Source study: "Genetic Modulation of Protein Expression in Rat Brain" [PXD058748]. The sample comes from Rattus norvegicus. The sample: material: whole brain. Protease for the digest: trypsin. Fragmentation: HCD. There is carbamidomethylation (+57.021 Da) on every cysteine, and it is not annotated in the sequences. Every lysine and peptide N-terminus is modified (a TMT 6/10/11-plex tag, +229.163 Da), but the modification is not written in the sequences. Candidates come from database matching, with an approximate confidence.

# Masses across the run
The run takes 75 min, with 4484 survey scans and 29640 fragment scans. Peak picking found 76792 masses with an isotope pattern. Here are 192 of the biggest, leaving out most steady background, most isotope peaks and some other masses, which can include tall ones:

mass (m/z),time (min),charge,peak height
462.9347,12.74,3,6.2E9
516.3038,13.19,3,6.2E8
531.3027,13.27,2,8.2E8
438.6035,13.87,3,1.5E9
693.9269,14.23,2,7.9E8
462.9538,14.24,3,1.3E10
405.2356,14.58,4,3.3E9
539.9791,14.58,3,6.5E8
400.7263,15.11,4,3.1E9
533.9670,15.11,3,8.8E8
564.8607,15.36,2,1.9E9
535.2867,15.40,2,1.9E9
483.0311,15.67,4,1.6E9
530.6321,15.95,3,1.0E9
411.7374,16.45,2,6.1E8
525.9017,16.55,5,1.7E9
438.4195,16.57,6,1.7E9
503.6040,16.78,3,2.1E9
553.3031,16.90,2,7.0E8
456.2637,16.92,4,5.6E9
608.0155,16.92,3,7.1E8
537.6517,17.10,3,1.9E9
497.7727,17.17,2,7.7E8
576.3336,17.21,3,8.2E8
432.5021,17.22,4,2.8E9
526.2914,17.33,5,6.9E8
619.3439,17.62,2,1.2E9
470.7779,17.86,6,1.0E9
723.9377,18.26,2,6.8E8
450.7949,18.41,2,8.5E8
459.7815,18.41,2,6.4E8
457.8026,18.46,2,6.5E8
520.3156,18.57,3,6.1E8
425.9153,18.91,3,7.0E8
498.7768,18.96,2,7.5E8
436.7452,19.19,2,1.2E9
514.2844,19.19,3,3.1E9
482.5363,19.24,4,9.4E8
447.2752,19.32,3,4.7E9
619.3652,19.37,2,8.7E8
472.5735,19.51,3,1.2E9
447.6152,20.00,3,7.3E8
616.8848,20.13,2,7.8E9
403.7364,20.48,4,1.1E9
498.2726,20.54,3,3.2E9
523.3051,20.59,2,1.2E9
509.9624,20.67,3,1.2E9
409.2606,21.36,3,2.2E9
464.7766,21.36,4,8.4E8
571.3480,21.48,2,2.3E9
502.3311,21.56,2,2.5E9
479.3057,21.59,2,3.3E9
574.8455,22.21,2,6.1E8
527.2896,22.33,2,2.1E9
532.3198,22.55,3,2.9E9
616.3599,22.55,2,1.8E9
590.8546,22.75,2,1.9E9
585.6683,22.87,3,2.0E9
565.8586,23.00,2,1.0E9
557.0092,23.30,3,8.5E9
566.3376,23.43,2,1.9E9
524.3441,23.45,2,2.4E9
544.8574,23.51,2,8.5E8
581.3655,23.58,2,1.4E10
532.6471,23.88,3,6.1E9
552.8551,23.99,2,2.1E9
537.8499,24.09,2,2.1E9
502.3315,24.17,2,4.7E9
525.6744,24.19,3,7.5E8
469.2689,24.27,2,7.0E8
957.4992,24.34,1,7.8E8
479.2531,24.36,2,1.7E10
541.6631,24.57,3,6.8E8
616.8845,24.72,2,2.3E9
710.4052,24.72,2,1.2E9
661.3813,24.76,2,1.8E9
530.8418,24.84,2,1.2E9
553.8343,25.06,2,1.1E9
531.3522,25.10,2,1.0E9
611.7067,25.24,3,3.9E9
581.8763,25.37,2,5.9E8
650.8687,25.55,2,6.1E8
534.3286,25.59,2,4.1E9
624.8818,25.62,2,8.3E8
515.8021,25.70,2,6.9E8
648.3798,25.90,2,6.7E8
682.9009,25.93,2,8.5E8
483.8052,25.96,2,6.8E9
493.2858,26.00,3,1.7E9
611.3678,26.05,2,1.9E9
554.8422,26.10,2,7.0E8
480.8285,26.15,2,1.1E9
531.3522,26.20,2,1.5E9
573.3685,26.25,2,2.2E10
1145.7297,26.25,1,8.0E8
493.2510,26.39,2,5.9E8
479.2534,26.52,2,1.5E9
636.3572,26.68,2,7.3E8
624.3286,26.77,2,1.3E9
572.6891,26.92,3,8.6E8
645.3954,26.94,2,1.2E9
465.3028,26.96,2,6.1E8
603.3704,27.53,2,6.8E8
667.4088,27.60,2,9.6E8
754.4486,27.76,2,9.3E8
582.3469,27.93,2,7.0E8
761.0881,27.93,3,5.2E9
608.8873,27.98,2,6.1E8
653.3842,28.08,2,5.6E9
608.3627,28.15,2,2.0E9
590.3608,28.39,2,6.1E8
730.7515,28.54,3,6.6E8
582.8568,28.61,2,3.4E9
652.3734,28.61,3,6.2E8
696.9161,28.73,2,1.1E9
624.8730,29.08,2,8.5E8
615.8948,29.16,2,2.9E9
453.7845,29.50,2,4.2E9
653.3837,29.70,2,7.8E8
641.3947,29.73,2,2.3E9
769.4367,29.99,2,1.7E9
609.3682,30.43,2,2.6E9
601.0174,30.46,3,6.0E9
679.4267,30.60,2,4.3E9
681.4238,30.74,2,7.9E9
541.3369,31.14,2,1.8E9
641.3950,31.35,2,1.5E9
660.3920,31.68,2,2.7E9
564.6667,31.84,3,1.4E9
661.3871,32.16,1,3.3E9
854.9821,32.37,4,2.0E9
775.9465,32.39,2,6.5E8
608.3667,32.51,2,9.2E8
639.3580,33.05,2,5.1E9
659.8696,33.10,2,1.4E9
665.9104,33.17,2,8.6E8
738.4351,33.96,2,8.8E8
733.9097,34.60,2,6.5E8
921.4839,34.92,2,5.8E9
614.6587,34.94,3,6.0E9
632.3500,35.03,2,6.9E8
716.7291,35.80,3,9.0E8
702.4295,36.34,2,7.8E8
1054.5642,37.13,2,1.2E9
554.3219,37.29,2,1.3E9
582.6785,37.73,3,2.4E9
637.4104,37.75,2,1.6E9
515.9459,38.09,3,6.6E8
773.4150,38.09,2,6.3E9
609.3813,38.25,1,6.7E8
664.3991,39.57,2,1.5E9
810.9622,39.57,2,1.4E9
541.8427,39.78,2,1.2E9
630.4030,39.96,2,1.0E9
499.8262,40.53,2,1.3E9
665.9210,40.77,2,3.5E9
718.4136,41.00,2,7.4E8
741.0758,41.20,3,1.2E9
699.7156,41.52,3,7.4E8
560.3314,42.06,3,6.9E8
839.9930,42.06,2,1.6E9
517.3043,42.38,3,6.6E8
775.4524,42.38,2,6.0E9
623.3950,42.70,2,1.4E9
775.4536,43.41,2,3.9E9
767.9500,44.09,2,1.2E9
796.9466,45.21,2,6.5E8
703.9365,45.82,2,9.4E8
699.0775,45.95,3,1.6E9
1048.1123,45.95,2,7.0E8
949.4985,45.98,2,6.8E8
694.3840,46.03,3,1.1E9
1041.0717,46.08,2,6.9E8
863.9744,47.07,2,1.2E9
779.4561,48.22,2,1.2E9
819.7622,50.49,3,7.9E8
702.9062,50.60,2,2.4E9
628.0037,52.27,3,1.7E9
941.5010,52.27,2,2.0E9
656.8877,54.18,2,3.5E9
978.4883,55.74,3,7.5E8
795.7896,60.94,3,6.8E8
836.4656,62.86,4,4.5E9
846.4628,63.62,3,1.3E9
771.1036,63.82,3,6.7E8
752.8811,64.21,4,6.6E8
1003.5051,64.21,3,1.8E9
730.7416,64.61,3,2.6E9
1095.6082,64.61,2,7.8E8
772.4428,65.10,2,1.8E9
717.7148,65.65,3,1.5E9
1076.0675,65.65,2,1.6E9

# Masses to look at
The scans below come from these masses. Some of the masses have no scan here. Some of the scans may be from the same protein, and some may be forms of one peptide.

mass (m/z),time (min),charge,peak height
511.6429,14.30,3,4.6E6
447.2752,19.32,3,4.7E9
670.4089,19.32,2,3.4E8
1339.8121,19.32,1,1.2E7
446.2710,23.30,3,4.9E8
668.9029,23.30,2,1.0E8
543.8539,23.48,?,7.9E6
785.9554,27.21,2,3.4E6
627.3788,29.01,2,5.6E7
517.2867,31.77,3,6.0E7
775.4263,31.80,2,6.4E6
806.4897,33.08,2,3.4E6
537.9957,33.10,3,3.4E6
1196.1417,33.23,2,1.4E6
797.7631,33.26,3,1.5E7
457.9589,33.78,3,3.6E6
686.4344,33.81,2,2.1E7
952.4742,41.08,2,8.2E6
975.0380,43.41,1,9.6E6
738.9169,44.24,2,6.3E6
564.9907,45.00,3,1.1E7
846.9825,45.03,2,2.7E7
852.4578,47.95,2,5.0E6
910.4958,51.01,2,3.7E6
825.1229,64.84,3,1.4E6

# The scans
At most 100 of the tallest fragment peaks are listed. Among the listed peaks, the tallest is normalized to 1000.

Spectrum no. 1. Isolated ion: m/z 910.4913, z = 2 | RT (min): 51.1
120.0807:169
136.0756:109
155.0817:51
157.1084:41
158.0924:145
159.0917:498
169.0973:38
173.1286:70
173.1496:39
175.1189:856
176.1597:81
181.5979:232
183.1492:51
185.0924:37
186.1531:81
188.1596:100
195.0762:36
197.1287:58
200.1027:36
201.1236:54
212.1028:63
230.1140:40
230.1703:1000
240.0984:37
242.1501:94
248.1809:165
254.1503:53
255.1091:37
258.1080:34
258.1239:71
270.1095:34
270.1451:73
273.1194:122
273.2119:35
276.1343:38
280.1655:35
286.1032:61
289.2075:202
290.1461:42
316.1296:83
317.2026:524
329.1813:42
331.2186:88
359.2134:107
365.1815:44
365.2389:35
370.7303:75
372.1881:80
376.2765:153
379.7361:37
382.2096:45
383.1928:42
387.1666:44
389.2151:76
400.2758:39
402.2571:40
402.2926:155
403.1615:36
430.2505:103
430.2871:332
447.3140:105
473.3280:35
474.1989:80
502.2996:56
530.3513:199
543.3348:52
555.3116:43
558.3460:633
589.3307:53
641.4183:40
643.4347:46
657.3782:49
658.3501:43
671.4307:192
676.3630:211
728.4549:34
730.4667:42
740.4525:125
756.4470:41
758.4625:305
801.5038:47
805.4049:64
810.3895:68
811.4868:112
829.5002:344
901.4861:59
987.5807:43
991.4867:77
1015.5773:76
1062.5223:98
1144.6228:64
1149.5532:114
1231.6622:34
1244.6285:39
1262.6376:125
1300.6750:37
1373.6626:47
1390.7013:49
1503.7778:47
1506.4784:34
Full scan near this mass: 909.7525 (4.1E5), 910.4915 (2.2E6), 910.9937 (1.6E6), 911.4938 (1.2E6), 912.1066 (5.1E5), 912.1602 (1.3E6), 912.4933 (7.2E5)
Top candidate: SLQLSAWESSIVDR
Reliability: very high
From: MAP7 domain-containing protein 1 (Map7d1, A0A8I5ZM56)
Labelled peaks: 175.12 [y1] | 290.15 [y2] | 389.22 [y3] | 502.30 [y4] | 589.33 [y5] | 676.36 [y6] | 805.40 [y7] | 991.49 [y8] | 1062.52 [y9] | 1149.55 [y10] | 1262.64 [y11] | 1390.70 [y12] | 1503.78 [y13] | 317.20 [b1] | 430.29 [b2] | 558.35 [b3] | 671.43 [b4] | 758.46 [b5] | 829.50 [b6] | 1015.58 [b7] | 1144.62 [b8] | 1231.66 [b9] | 157.11 [y1-H2O] | 158.09 [y1-NH3] | 273.12 [y2-NH3] | 372.19 [y3-NH3] | 658.35 [y6-H2O] | 1244.63 [y11-H2O] | 1373.66 [y12-NH3] | 740.45 [b5-H2O] | 811.49 [b6-H2O] | 1300.68 [b10-H2O] | 289.21 [a1] | 402.29 [a2] | 530.35 [a3] | 643.43 [a4] | 730.47 [a5] | 801.50 [a6] | 987.58 [a7] | 901.49 [precursor-H2O++] | 173.13 [int LS-CO] | 201.12 [int LS] | 242.15 [int LQ] | 258.12 [int AW] | 316.13 [int WE] | 329.18 [int QLS] | 387.17 [int AWE] | 403.16 [int WES] | 474.20 [int SAWE] | 159.09 [imm W] | 230.17 [intact tag]

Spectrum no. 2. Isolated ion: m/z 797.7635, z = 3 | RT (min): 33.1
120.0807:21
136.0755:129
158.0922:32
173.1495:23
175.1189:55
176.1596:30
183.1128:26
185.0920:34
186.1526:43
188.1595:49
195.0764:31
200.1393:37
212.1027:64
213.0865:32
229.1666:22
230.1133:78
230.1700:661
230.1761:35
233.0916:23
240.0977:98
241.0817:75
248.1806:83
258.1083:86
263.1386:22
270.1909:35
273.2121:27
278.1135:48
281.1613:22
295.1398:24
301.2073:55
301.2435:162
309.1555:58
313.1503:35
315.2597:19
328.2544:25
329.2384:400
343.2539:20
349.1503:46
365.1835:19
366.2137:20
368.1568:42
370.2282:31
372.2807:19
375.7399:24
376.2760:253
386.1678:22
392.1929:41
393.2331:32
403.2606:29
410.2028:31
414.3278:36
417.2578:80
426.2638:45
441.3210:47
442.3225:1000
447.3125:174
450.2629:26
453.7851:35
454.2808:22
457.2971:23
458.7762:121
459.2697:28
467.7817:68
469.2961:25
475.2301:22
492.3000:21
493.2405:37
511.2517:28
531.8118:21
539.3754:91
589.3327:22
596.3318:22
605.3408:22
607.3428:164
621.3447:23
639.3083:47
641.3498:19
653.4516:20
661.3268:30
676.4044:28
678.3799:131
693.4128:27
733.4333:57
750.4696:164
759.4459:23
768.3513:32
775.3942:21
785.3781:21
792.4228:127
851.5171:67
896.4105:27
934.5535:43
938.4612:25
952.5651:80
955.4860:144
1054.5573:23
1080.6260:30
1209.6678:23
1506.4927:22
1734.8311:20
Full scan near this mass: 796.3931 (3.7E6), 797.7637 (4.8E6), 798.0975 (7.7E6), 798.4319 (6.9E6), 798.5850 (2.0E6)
Top candidate: VLPPNTTQEQVYNACAK
Reliability: very high
From: Kinesin heavy chain isoform 5C (Kif5c, P56536)
Labelled peaks: 376.28 [y1] | 447.31 [y2] | 607.34 [y3] | 678.38 [y4] | 792.42 [y5] | 955.49 [y6] | 1054.56 [y7] | 329.24 [b1] | 442.32 [b2] | 539.38 [b3] | 750.47 [b5] | 851.52 [b6] | 952.57 [b7] | 1080.63 [b8] | 1209.67 [b9] | 589.33 [y3-H2O] | 775.39 [y5-NH3] | 938.46 [y6-NH3] | 934.55 [b7-H2O] | 301.24 [a1] | 414.33 [a2] | 212.10 [int PN] | 230.11 [int TQ] | 240.10 [int QE-H2O] | 258.11 [int QE] | 263.14 [int VY] | 278.11 [int YN] | 295.14 [int PNT-H2O] | 309.16 [int PPN] | 313.15 [int PNT] | 349.15 [int YNA] | 368.16 [int QEQ-H2O] | 386.17 [int QEQ] | 410.20 [int PPNT] | 511.25 [int PPNTT] | 639.31 [int PPNTTQ] | 136.08 [imm Y] | 230.17 [intact tag]

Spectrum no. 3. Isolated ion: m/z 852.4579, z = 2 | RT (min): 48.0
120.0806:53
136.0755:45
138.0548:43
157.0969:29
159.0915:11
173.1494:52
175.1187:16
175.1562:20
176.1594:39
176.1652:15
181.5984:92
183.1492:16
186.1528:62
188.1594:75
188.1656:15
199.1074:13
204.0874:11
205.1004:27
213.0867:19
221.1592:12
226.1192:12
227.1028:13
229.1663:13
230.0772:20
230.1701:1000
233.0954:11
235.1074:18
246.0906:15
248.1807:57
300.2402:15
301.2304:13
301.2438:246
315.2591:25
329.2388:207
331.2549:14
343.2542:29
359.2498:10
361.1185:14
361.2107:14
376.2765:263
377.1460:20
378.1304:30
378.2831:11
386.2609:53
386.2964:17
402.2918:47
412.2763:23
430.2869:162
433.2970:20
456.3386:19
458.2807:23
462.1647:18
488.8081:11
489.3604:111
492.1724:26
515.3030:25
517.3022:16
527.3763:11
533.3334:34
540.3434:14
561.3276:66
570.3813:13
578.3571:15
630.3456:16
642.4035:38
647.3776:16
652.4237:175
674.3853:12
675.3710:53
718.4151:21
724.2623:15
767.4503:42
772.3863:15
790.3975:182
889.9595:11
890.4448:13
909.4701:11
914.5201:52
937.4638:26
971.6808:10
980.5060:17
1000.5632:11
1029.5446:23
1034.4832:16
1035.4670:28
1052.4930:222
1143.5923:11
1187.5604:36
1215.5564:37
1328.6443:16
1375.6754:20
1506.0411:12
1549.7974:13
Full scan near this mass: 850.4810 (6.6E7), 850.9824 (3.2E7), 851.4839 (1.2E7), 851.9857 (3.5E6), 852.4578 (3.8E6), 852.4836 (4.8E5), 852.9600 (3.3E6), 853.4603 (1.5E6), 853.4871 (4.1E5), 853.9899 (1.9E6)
Top candidate: VTMNDFDYLK
Reliability: very high
From: RAC-beta serine/threonine-protein kinase (Akt2, P47197)
Labelled peaks: 376.28 [y1] | 489.36 [y2] | 652.42 [y3] | 767.45 [y4] | 914.52 [y5] | 1029.54 [y6] | 1143.59 [y7] | 1375.68 [y9] | 329.24 [b1] | 430.29 [b2] | 561.33 [b3] | 675.37 [b4] | 790.40 [b5] | 937.46 [b6] | 1052.49 [b7] | 1215.56 [b8] | 1328.64 [b9] | 359.25 [y1-NH3] | 412.28 [b2-H2O] | 772.39 [b5-H2O] | 1034.48 [b7-H2O] | 1035.47 [b7-NH3] | 301.24 [a1] | 402.29 [a2] | 533.33 [a3] | 647.38 [a4] | 909.47 [a6] | 1187.56 [a8] | 205.10 [int TM-CO] | 230.08 [int ND] | 233.10 [int TM] | 246.09 [int MN] | 361.12 [int MND] | 377.15 [int NDF] | 378.13 [int DFD] | 462.16 [int TMND] | 492.17 [int NDFD] | 120.08 [imm F] | 136.08 [imm Y] | 230.17 [intact tag]

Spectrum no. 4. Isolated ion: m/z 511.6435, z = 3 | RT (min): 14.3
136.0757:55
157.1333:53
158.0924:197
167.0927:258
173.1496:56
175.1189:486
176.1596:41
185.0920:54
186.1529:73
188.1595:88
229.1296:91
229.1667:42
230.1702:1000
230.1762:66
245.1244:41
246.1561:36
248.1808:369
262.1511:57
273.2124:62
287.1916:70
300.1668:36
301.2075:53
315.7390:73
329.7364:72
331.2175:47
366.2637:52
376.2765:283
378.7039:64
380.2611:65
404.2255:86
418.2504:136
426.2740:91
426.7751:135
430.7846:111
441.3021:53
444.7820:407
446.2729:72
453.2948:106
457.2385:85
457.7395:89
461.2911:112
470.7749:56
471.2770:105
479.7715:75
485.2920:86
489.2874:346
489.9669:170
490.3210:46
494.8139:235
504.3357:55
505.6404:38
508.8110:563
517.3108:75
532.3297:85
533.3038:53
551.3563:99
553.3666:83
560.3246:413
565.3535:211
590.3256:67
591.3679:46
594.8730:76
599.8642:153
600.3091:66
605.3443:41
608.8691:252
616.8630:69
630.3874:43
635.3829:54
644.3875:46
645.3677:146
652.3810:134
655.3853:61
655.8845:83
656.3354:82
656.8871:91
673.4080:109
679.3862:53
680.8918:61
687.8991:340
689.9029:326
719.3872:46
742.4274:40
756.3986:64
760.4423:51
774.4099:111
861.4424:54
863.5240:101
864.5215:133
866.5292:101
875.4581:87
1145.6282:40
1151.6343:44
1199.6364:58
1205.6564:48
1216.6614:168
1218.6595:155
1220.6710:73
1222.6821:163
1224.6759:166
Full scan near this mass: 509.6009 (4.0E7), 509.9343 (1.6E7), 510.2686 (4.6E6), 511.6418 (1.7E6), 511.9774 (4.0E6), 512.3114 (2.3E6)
Top candidate: AKTEQLSAAR
Reliability: very high
From: Spectrin beta chain (LOC314251, A6HCB4)
Labelled peaks: 175.12 [y1] | 246.16 [y2] | 404.23 [y4] | 517.31 [y5] | 645.37 [y6] | 774.41 [y7] | 875.46 [y8] | 616.86 [y9++] | 301.21 [b1] | 329.74 [b2++] | 380.26 [b3++] | 444.78 [b4++] | 508.81 [b5++] | 565.35 [b6++] | 608.87 [b7++] | 644.39 [b8++] | 158.09 [y1-NH3] | 229.13 [y2-NH3] | 300.17 [y3-NH3] | 756.40 [y7-H2O] | 378.70 [y7-H2O++] | 599.86 [b7-H2O++] | 635.38 [b8-H2O++] | 273.21 [a1] | 505.64 [precursor-H2O+++] | 230.17 [intact tag]

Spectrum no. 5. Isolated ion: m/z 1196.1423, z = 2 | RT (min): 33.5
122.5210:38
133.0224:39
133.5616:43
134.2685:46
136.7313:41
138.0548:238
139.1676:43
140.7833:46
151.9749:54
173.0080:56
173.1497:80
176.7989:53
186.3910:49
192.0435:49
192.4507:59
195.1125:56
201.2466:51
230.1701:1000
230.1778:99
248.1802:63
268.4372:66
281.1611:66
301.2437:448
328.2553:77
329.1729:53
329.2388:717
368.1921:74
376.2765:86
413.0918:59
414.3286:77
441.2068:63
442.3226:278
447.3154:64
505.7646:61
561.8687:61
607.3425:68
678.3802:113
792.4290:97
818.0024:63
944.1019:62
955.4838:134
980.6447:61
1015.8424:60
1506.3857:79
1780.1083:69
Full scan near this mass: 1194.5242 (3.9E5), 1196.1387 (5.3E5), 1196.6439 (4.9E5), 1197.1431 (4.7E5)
Same neutral mass as scan 2, at another charge and at about the same time. Recurring here: that scan's b1, b2, y1, y2, y3, y4, y5 and y6.
Top candidate: VLPPNTTQEQVYNACAK
Reliability: very high
From: Kinesin heavy chain isoform 5C (Kif5c, P56536)
Labelled peaks: 376.28 [y1] | 447.32 [y2] | 607.34 [y3] | 678.38 [y4] | 792.43 [y5] | 955.48 [y6] | 329.24 [b1] | 442.32 [b2] | 301.24 [a1] | 414.33 [a2] | 230.17 [intact tag]

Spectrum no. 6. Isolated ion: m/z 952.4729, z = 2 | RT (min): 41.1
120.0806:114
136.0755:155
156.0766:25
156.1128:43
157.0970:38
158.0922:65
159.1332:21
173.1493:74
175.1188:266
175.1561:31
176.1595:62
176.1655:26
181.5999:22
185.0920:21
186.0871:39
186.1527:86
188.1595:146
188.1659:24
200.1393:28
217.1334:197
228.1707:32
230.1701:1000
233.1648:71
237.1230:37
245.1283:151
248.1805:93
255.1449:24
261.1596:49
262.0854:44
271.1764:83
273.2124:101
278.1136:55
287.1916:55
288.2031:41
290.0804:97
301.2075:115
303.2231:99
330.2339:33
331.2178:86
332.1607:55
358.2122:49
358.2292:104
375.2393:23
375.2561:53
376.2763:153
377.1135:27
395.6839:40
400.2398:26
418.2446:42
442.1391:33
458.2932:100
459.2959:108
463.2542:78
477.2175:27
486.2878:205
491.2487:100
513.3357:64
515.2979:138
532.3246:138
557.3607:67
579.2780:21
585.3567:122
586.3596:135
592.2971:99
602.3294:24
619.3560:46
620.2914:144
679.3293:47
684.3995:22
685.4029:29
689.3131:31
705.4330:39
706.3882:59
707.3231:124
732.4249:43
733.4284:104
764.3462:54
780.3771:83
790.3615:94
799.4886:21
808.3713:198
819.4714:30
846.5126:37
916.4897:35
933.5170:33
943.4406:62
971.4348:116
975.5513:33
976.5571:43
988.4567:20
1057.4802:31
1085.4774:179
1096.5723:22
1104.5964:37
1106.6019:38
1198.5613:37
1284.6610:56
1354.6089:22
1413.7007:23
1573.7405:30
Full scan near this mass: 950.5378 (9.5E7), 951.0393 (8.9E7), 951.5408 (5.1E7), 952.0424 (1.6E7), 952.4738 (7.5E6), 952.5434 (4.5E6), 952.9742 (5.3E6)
Top candidate: TCESTYNLSSPFLR
Reliability: very high
From: Proteasome assembly chaperone 1 (Psmg1, A0A8I6A4K6)
Labelled peaks: 175.12 [y1] | 288.20 [y2] | 532.32 [y4] | 619.36 [y5] | 706.39 [y6] | 819.47 [y7] | 933.52 [y8] | 1096.57 [y9] | 1284.66 [y11] | 1413.70 [y12] | 1573.74 [y13] | 331.22 [b1] | 491.25 [b2] | 620.29 [b3] | 707.32 [b4] | 808.37 [b5] | 971.43 [b6] | 1085.48 [b7] | 1198.56 [b8] | 158.09 [y1-NH3] | 271.18 [y2-NH3] | 418.24 [y3-NH3] | 515.30 [y4-NH3] | 602.33 [y5-NH3] | 916.49 [y8-NH3] | 689.31 [b4-H2O] | 790.36 [b5-H2O] | 1354.61 [b10-H2O] | 303.22 [a1] | 463.25 [a2] | 592.30 [a3] | 679.33 [a4] | 780.38 [a5] | 943.44 [a6] | 1057.48 [a7] | 332.16 [int SPF] | 358.21 [int PFL] | 377.11 [int CES] | 120.08 [imm F] | 136.08 [imm Y] | 230.17 [intact tag]

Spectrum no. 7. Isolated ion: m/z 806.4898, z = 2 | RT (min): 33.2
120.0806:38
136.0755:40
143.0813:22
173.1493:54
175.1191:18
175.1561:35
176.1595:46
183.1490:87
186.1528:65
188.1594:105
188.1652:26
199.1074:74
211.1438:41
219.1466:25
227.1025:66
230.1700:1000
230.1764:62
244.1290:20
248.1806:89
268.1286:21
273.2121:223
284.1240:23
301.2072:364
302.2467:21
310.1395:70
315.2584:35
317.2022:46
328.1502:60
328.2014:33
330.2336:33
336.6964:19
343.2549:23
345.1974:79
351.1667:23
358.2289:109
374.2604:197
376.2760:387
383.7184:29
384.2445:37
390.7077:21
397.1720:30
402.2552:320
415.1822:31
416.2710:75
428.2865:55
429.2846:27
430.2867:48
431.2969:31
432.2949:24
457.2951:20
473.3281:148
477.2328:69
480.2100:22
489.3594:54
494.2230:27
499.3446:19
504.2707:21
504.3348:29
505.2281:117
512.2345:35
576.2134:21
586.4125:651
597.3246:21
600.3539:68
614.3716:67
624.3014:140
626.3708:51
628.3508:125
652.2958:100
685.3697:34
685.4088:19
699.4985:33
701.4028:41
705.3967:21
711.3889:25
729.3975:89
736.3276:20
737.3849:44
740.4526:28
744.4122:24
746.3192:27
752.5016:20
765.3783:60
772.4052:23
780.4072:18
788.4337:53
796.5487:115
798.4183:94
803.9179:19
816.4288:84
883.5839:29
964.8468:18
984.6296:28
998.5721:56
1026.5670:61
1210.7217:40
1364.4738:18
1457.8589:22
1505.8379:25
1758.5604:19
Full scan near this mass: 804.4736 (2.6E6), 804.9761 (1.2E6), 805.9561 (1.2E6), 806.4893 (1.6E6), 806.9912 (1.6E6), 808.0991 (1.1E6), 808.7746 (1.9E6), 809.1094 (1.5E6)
Top candidate: ATPETSPLPLK
Reliability: very high
From: GRB2 associated regulator of MAPK1 subtype 1 (Garem1, A0A8I6AHF4)
Labelled peaks: 376.28 [y1] | 489.36 [y2] | 586.41 [y3] | 699.50 [y4] | 796.55 [y5] | 883.58 [y6] | 984.63 [y7] | 1210.72 [y9] | 301.21 [b1] | 402.26 [b2] | 628.35 [b4] | 729.40 [b5] | 816.43 [b6] | 1026.57 [b8] | 384.24 [b2-H2O] | 711.39 [b5-H2O] | 798.42 [b6-H2O] | 273.21 [a1] | 374.26 [a2] | 600.35 [a4] | 701.40 [a5] | 788.43 [a6] | 998.57 [a8] | 310.14 [int TPE-H2O] | 328.15 [int TPE] | 415.18 [int PETS] | 512.23 [int PETSP] | 230.17 [intact tag]

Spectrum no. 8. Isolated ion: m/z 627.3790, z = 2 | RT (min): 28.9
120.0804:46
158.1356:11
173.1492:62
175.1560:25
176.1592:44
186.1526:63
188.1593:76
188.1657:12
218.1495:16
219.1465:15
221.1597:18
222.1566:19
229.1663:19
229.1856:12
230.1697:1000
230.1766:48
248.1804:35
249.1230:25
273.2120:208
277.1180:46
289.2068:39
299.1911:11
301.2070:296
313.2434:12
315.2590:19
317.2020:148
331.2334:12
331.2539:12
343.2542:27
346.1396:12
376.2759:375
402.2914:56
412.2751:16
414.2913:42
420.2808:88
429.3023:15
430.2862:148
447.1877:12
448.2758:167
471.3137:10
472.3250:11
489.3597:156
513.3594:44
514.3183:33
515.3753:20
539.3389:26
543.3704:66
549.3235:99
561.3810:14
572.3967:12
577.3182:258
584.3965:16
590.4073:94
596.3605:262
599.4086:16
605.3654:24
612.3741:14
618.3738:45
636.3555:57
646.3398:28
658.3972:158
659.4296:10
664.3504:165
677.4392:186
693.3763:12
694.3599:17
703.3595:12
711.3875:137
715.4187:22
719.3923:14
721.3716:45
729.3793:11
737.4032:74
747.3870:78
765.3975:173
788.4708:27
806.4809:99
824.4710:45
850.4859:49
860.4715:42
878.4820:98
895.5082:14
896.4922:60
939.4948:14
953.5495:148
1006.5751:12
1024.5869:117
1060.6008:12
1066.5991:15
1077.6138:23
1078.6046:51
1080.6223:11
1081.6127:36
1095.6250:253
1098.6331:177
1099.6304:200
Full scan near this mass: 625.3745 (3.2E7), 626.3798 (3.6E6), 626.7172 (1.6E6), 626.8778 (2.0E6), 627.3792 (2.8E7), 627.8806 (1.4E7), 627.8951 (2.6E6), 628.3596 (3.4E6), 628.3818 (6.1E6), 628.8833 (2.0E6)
Top candidate: AFESTLK
Reliability: very high
From: Diacylglycerol kinase (Dgkh, D3ZSZ6)
Labelled peaks: 376.28 [y1] | 489.36 [y2] | 590.41 [y3] | 677.44 [y4] | 806.48 [y5] | 953.55 [y6] | 301.21 [b1] | 448.28 [b2] | 577.32 [b3] | 664.35 [b4] | 765.40 [b5] | 878.48 [b6] | 572.40 [y3-H2O] | 659.43 [y4-H2O] | 788.47 [y5-H2O] | 646.34 [b4-H2O] | 747.39 [b5-H2O] | 860.47 [b6-H2O] | 273.21 [a1] | 420.28 [a2] | 549.32 [a3] | 636.36 [a4] | 737.40 [a5] | 850.49 [a6] | 618.37 [precursor-H2O++] | 249.12 [int FE-CO] | 277.12 [int FE] | 120.08 [imm F] | 230.17 [intact tag]

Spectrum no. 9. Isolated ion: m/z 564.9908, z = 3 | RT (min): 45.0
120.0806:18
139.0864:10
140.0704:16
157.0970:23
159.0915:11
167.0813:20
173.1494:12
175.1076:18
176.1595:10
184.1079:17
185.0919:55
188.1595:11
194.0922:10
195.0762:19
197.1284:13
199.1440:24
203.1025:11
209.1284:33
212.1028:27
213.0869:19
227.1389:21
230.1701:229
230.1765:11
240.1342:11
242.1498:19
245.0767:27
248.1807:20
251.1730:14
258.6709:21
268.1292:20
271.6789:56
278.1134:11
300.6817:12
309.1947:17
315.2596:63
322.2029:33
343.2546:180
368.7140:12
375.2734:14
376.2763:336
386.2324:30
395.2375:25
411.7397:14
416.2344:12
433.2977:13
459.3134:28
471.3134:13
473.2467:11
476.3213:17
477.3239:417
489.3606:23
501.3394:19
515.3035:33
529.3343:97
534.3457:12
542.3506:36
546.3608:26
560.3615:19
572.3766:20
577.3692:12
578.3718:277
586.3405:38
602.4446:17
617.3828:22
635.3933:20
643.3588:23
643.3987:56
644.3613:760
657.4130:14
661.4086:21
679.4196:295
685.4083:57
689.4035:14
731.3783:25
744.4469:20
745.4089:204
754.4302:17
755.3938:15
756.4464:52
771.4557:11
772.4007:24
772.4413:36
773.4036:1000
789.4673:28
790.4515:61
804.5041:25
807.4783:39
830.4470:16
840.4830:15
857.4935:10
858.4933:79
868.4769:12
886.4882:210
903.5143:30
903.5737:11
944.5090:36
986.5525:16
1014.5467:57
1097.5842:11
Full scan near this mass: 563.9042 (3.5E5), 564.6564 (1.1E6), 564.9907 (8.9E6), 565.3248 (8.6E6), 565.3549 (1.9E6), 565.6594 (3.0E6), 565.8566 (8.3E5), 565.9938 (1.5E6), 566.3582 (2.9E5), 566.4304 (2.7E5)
Top candidate: LWDELQTTTK
Reliability: very high
From: Spectrin beta chain (LOC314251, A6HCB4)
Labelled peaks: 376.28 [y1] | 477.32 [y2] | 578.37 [y3] | 679.42 [y4] | 807.48 [y5] | 343.25 [b1] | 529.33 [b2] | 644.36 [b3] | 773.40 [b4] | 886.49 [b5] | 1014.55 [b6] | 459.31 [y2-H2O] | 560.36 [y3-H2O] | 661.41 [y4-H2O] | 789.47 [y5-H2O] | 790.45 [y5-NH3] | 395.24 [y5-H2O++] | 755.39 [b4-H2O] | 868.48 [b5-H2O] | 1097.58 [b7-H2O] | 315.26 [a1] | 501.34 [a2] | 745.41 [a4] | 858.49 [a5] | 986.55 [a6] | 175.11 [int TT-CO] | 185.09 [int TT-H2O] | 203.10 [int TT] | 242.15 [int LQ] | 245.08 [int DE] | 159.09 [imm W] | 230.17 [intact tag]

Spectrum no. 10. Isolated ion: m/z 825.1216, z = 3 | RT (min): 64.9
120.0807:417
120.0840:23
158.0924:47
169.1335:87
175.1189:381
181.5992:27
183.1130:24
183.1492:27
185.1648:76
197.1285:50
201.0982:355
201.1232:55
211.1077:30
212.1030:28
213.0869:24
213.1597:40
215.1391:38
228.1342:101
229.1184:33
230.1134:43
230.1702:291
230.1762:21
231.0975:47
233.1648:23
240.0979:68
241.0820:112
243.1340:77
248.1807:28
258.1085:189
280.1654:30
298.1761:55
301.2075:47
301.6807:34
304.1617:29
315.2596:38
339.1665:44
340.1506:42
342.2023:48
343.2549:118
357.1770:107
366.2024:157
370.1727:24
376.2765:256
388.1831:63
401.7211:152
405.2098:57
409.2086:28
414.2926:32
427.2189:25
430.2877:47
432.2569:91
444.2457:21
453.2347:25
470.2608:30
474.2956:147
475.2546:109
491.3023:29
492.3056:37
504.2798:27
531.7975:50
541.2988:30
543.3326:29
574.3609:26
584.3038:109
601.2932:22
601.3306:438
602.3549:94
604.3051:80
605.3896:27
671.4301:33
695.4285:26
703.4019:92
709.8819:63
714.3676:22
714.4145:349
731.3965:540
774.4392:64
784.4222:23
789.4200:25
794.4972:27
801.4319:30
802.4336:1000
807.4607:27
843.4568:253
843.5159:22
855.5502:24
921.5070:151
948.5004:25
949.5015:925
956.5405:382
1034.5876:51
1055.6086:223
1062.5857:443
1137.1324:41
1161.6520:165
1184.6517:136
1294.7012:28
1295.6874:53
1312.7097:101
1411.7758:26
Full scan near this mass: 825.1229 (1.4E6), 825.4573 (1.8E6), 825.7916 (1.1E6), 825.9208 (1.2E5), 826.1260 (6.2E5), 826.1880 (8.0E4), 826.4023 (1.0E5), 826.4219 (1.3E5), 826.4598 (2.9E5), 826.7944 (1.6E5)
Top candidate: IMQEAFLVQEVIELPVTER
Reliability: very high
From: Potential RabGAP (Tbc1d10a, Q566D9)
Labelled peaks: 175.12 [y1] | 304.16 [y2] | 405.21 [y3] | 504.28 [y4] | 601.33 [y5] | 714.41 [y6] | 843.46 [y7] | 956.54 [y8] | 1055.61 [y9] | 1184.65 [y10] | 1312.71 [y11] | 1411.78 [y12] | 343.25 [b1] | 474.30 [b2] | 602.35 [b3] | 731.40 [b4] | 802.43 [b5] | 949.50 [b6] | 1062.59 [b7] | 1161.65 [b8] | 158.09 [y1-NH3] | 388.18 [y3-NH3] | 584.30 [y5-NH3] | 470.26 [y8-NH3++] | 1294.70 [y11-H2O] | 1295.69 [y11-NH3] | 714.37 [b4-NH3] | 784.42 [b5-H2O] | 315.26 [a1] | 574.36 [a3] | 703.40 [a4] | 774.44 [a5] | 921.51 [a6] | 1034.59 [a7] | 169.13 [int PV-CO] | 183.11 [int VT-H2O] | 185.16 [int LV-CO] | 197.13 [int PV] | 201.12 [int VT] | 211.11 [int EV-H2O] | 213.09 [int TE-H2O] | 213.16 [int LV] | 215.14 [int IE-CO] | 228.13 [int VQ] | 229.12 [int EV] | 230.11 [int QE-CO] | 231.10 [int TE] | 240.10 [int QE-H2O] | 243.13 [int IE] | 258.11 [int QE] | 280.17 [int PVT-H2O] | 298.18 [int PVT] | 339.17 [int VQE-H2O] | 342.20 [int EVI] | 357.18 [int VQE] | 427.22 [int PVTE] | 120.08 [imm F] | 230.17 [intact tag]

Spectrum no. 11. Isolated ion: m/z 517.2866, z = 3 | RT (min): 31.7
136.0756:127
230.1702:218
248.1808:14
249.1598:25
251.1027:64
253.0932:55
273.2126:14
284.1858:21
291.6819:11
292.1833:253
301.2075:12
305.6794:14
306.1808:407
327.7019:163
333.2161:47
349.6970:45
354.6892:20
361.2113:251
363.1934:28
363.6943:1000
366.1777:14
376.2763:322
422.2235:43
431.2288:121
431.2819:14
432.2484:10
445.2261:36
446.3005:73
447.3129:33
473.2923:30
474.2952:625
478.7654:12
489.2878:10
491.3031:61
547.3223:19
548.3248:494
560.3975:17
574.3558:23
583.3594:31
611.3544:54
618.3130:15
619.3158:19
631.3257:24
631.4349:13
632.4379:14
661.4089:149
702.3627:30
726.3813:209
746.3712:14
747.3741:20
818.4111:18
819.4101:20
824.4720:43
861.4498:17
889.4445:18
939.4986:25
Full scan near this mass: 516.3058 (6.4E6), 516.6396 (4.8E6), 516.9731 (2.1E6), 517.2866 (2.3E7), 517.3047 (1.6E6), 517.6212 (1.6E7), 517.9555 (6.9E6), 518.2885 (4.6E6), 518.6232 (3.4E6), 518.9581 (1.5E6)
Top candidate: MLHDYIGDK
Reliability: very high
From: Aminopeptidase (Npepps, F1M9V7)
Labelled peaks: 376.28 [y1] | 491.30 [y2] | 548.32 [y3] | 661.41 [y4] | 824.47 [y5] | 939.50 [y6] | 361.21 [b1] | 474.30 [b2] | 611.35 [b3] | 306.18 [b3++] | 726.38 [b4] | 363.69 [b4++] | 889.44 [b5] | 445.23 [b5++] | 473.29 [y2-H2O] | 354.69 [b4-H2O++] | 333.22 [a1] | 446.30 [a2] | 583.36 [a3] | 861.45 [a5] | 253.09 [int HD] | 366.18 [int LHD] | 136.08 [imm Y] | 230.17 [intact tag]

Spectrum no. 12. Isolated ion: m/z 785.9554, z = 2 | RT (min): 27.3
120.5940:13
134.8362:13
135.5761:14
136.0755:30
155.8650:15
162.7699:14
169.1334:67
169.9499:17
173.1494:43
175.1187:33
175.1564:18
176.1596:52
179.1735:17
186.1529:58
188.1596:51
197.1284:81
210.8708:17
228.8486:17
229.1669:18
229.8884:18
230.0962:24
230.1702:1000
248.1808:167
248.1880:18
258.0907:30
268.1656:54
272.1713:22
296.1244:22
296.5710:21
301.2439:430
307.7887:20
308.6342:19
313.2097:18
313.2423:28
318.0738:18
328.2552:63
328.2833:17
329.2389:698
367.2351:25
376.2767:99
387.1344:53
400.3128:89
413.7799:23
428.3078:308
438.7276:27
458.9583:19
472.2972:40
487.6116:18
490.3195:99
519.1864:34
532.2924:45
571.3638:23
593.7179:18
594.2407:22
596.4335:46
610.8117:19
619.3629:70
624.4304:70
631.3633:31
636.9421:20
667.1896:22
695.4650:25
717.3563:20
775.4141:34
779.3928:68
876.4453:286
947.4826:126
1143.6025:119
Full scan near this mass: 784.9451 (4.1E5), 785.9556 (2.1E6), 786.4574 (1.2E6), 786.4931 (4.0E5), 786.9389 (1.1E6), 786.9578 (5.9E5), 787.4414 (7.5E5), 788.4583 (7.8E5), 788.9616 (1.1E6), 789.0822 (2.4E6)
Top candidate: VVPVAPCENK
Reliability: very high
From: UPF0688 protein C1orf174 homolog (Q5M951)
Labelled peaks: 376.28 [y1] | 490.32 [y2] | 619.36 [y3] | 779.39 [y4] | 876.45 [y5] | 438.73 [y5++] | 947.48 [y6] | 1143.60 [y8] | 329.24 [b1] | 428.31 [b2] | 624.43 [b4] | 695.47 [b5] | 301.24 [a1] | 400.31 [a2] | 596.43 [a4] | 169.13 [int VP-CO] | 197.13 [int VP] | 230.10 [int PC-CO] | 258.09 [int PC] | 268.17 [int PVA] | 367.24 [int VPVA] | 387.13 [int PCE] | 230.17 [intact tag]

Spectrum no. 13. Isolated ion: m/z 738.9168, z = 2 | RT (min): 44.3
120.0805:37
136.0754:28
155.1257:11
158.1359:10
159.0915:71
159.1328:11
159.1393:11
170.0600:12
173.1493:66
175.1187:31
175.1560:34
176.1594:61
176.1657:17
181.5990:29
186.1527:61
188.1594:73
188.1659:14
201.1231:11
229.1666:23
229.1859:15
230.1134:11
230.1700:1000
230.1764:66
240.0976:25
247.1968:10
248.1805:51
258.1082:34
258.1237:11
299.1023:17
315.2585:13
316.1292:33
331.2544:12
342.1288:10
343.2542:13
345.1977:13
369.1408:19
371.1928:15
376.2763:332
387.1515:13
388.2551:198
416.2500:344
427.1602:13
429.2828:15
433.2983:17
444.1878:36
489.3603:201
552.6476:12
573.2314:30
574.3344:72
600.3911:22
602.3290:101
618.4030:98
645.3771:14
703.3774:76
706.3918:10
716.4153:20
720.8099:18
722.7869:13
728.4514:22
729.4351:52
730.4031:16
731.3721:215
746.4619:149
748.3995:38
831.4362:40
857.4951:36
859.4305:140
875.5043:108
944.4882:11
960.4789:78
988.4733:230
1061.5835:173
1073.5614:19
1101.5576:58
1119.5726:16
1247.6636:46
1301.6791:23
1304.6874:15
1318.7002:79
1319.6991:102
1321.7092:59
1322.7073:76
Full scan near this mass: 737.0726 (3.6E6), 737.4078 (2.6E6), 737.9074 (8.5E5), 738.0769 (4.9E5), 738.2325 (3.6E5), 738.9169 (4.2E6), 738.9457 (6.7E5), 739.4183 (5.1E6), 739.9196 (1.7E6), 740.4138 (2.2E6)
Top candidate: WWEQEIK
Reliability: very high
From: MAM domain-containing glycosylphosphatidylinositol anchor protein 2 (Mdga2, P60756)
Labelled peaks: 376.28 [y1] | 489.36 [y2] | 618.40 [y3] | 746.46 [y4] | 875.50 [y5] | 1061.58 [y6] | 416.25 [b1] | 602.33 [b2] | 731.37 [b3] | 859.43 [b4] | 988.47 [b5] | 1101.56 [b6] | 600.39 [y3-H2O] | 728.45 [y4-H2O] | 729.44 [y4-NH3] | 857.50 [y5-H2O] | 388.26 [a1] | 574.33 [a2] | 703.38 [a3] | 831.44 [a4] | 960.48 [a5] | 1073.56 [a6] | 730.40 [precursor-NH3++] | 230.11 [int EQ-CO] | 240.10 [int EQ-H2O] | 258.11 [int EQ] | 316.13 [int WE] | 369.14 [int EQE-H2O] | 371.19 [int QEI] | 387.15 [int EQE] | 444.19 [int WEQ] | 573.23 [int WEQE] | 159.09 [imm W] | 230.17 [intact tag]

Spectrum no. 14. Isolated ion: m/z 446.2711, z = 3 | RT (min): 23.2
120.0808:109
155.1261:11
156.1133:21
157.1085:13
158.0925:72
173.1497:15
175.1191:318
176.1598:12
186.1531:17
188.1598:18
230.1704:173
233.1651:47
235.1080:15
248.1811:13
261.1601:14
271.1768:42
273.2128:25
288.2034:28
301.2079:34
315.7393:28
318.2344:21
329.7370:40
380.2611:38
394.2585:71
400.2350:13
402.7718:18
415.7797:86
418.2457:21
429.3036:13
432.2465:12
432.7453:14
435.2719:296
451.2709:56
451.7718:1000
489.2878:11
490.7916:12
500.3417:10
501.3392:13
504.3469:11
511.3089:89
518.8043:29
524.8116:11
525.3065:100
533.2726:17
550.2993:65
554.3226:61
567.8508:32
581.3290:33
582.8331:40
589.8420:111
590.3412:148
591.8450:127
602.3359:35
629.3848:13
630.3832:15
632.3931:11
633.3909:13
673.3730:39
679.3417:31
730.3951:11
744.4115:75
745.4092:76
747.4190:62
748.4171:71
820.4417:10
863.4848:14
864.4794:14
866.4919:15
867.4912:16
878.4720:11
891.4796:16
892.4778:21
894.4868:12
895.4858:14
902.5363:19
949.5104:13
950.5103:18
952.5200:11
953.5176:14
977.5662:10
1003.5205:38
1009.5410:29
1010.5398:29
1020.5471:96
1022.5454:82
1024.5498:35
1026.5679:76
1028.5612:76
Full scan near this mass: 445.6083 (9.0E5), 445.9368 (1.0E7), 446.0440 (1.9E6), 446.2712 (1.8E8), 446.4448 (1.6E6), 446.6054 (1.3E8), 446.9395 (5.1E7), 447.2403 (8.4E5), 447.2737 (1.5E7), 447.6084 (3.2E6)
Top candidate: AKEDFLR
Reliability: very high
From: cAMP-dependent protein kinase catalytic subunit beta (Prkacb, P68182)
Labelled peaks: 175.12 [y1] | 288.20 [y2] | 435.27 [y3] | 550.30 [y4] | 679.34 [y5] | 518.80 [y6++] | 301.21 [b1] | 329.74 [b2++] | 394.26 [b3++] | 902.54 [b4] | 451.77 [b4++] | 525.31 [b5++] | 157.11 [y1-H2O] | 158.09 [y1-NH3] | 271.18 [y2-NH3] | 418.25 [y3-NH3] | 533.27 [y4-NH3] | 273.21 [a1] | 233.17 [int FL-CO] | 261.16 [int FL] | 602.34 [int KED] | 120.08 [imm F] | 230.17 [intact tag]

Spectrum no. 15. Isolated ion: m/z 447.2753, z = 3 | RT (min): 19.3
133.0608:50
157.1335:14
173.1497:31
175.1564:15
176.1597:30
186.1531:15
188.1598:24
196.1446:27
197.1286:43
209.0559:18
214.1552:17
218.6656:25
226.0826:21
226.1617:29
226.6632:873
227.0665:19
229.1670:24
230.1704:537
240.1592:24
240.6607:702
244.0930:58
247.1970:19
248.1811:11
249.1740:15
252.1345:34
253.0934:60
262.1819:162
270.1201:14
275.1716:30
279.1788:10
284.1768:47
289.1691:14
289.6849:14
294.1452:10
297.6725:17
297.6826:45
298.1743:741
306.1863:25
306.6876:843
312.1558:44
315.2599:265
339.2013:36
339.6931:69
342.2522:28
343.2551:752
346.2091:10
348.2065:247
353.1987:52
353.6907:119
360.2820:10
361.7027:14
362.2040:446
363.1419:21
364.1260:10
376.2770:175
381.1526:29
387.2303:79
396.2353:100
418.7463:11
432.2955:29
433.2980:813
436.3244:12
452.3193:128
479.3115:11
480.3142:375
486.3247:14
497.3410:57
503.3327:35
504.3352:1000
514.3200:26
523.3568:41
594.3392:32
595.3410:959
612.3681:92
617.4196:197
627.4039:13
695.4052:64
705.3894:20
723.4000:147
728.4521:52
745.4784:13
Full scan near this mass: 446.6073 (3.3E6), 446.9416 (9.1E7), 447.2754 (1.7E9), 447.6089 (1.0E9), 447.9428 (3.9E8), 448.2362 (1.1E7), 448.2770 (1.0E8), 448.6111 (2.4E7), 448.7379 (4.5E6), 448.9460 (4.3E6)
Top candidate: LHDQLAGK
Reliability: very high
From: Phosphatidylethanolamine-binding protein 1 (Pebp1, P31044)
Labelled peaks: 376.28 [y1] | 433.30 [y2] | 504.34 [y3] | 617.42 [y4] | 745.48 [y5] | 343.26 [b1] | 480.31 [b2] | 240.66 [b2++] | 595.34 [b3] | 298.17 [b3++] | 723.40 [b4] | 362.20 [b4++] | 418.75 [b5++] | 486.32 [y3-H2O] | 728.45 [y5-NH3] | 289.17 [b3-H2O++] | 705.39 [b4-H2O] | 353.20 [b4-H2O++] | 353.69 [b4-NH3++] | 315.26 [a1] | 452.32 [a2] | 695.41 [a4] | 244.09 [int DQ] | 253.09 [int HD] | 381.15 [int HDQ] | 230.17 [intact tag]

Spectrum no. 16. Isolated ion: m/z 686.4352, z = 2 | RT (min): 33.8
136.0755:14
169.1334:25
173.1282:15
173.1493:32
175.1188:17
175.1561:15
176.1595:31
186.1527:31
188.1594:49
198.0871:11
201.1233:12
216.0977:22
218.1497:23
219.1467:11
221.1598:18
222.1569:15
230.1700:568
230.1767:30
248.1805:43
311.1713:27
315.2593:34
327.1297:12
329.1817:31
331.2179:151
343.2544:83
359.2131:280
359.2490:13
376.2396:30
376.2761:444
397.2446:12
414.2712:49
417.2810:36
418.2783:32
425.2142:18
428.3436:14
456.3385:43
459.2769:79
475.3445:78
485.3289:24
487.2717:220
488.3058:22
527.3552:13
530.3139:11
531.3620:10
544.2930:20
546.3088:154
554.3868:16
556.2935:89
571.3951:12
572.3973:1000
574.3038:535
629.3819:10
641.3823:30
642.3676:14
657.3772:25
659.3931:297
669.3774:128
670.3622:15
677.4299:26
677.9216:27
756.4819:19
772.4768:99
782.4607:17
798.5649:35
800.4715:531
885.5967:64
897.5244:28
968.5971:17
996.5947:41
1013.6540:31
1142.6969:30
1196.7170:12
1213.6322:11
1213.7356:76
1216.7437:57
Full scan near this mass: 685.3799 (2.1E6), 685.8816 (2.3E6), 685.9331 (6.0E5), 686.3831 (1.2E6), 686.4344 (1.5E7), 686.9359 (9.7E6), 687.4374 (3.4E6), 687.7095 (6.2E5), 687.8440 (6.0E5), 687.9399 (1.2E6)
Top candidate: EQSLLPVK
Reliability: very high
From: Myotubularin related protein 6 (Mtmr6, A0A8I6AFC4)
Labelled peaks: 376.28 [y1] | 475.34 [y2] | 572.40 [y3] | 798.56 [y5] | 885.60 [y6] | 1013.65 [y7] | 359.21 [b1] | 487.27 [b2] | 574.30 [b3] | 800.47 [b5] | 897.52 [b6] | 996.59 [b7] | 359.25 [y1-NH3] | 554.39 [y3-H2O] | 556.29 [b3-H2O] | 669.38 [b4-H2O] | 670.36 [b4-NH3] | 782.46 [b5-H2O] | 331.22 [a1] | 459.28 [a2] | 546.31 [a3] | 772.48 [a5] | 968.60 [a7] | 677.43 [precursor-H2O++] | 677.92 [precursor-NH3++] | 173.13 [int SL-CO] | 198.09 [int QS-H2O] | 201.12 [int SL] | 216.10 [int QS] | 311.17 [int QSL-H2O] | 329.18 [int QSL] | 230.17 [intact tag]

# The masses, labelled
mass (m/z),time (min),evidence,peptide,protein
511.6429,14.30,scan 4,AKTEQLSAAR,Spectrin beta chain (A6HCB4)
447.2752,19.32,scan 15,LHDQLAGK,Pebp1
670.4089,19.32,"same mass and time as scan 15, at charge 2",LHDQLAGK,Pebp1
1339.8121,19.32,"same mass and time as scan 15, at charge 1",LHDQLAGK,Pebp1
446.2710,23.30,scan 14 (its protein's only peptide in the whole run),AKEDFLR,Prkacb (rests on one peptide)
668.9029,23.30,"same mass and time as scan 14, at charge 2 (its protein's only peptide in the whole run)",AKEDFLR,Prkacb (rests on one peptide)
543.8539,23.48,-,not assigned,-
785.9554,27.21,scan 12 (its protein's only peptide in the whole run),VVPVAPCENK,UPF0688 protein C1orf174 homolog (Q5M951) (rests on one peptide)
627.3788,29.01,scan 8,AFESTLK,Dgkh
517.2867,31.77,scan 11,MLHDYIGDK,Npepps
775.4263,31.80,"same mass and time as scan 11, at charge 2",MLHDYIGDK,Npepps
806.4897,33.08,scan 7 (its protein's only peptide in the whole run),ATPETSPLPLK,Garem1 (rests on one peptide)
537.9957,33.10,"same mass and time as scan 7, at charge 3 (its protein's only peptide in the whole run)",ATPETSPLPLK,Garem1 (rests on one peptide)
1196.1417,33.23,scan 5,VLPPNTTQEQVYNACAK,Kif5c
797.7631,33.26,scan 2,VLPPNTTQEQVYNACAK,Kif5c
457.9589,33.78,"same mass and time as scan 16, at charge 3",EQSLLPVK,Mtmr6
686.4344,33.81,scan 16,EQSLLPVK,Mtmr6
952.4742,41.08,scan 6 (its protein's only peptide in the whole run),TCESTYNLSSPFLR,Psmg1 (rests on one peptide)
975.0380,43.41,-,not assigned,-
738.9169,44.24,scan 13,WWEQEIK,Mdga2
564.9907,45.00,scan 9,LWDELQTTTK,Spectrin beta chain (A6HCB4)
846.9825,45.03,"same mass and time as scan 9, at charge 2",LWDELQTTTK,Spectrin beta chain (A6HCB4)
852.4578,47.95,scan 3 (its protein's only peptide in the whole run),VTMNDFDYLK,Akt2 (rests on one peptide)
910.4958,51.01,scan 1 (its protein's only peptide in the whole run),SLQLSAWESSIVDR,Map7d1 (rests on one peptide)
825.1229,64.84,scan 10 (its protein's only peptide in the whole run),IMQEAFLVQEVIELPVTER,Tbc1d10a (rests on one peptide)

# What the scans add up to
- Scans 4 and 9: 2 peptides of Spectrin beta chain (LOC314251, A6HCB4). These scans cover residues 1360-1379 of its 2347 residues.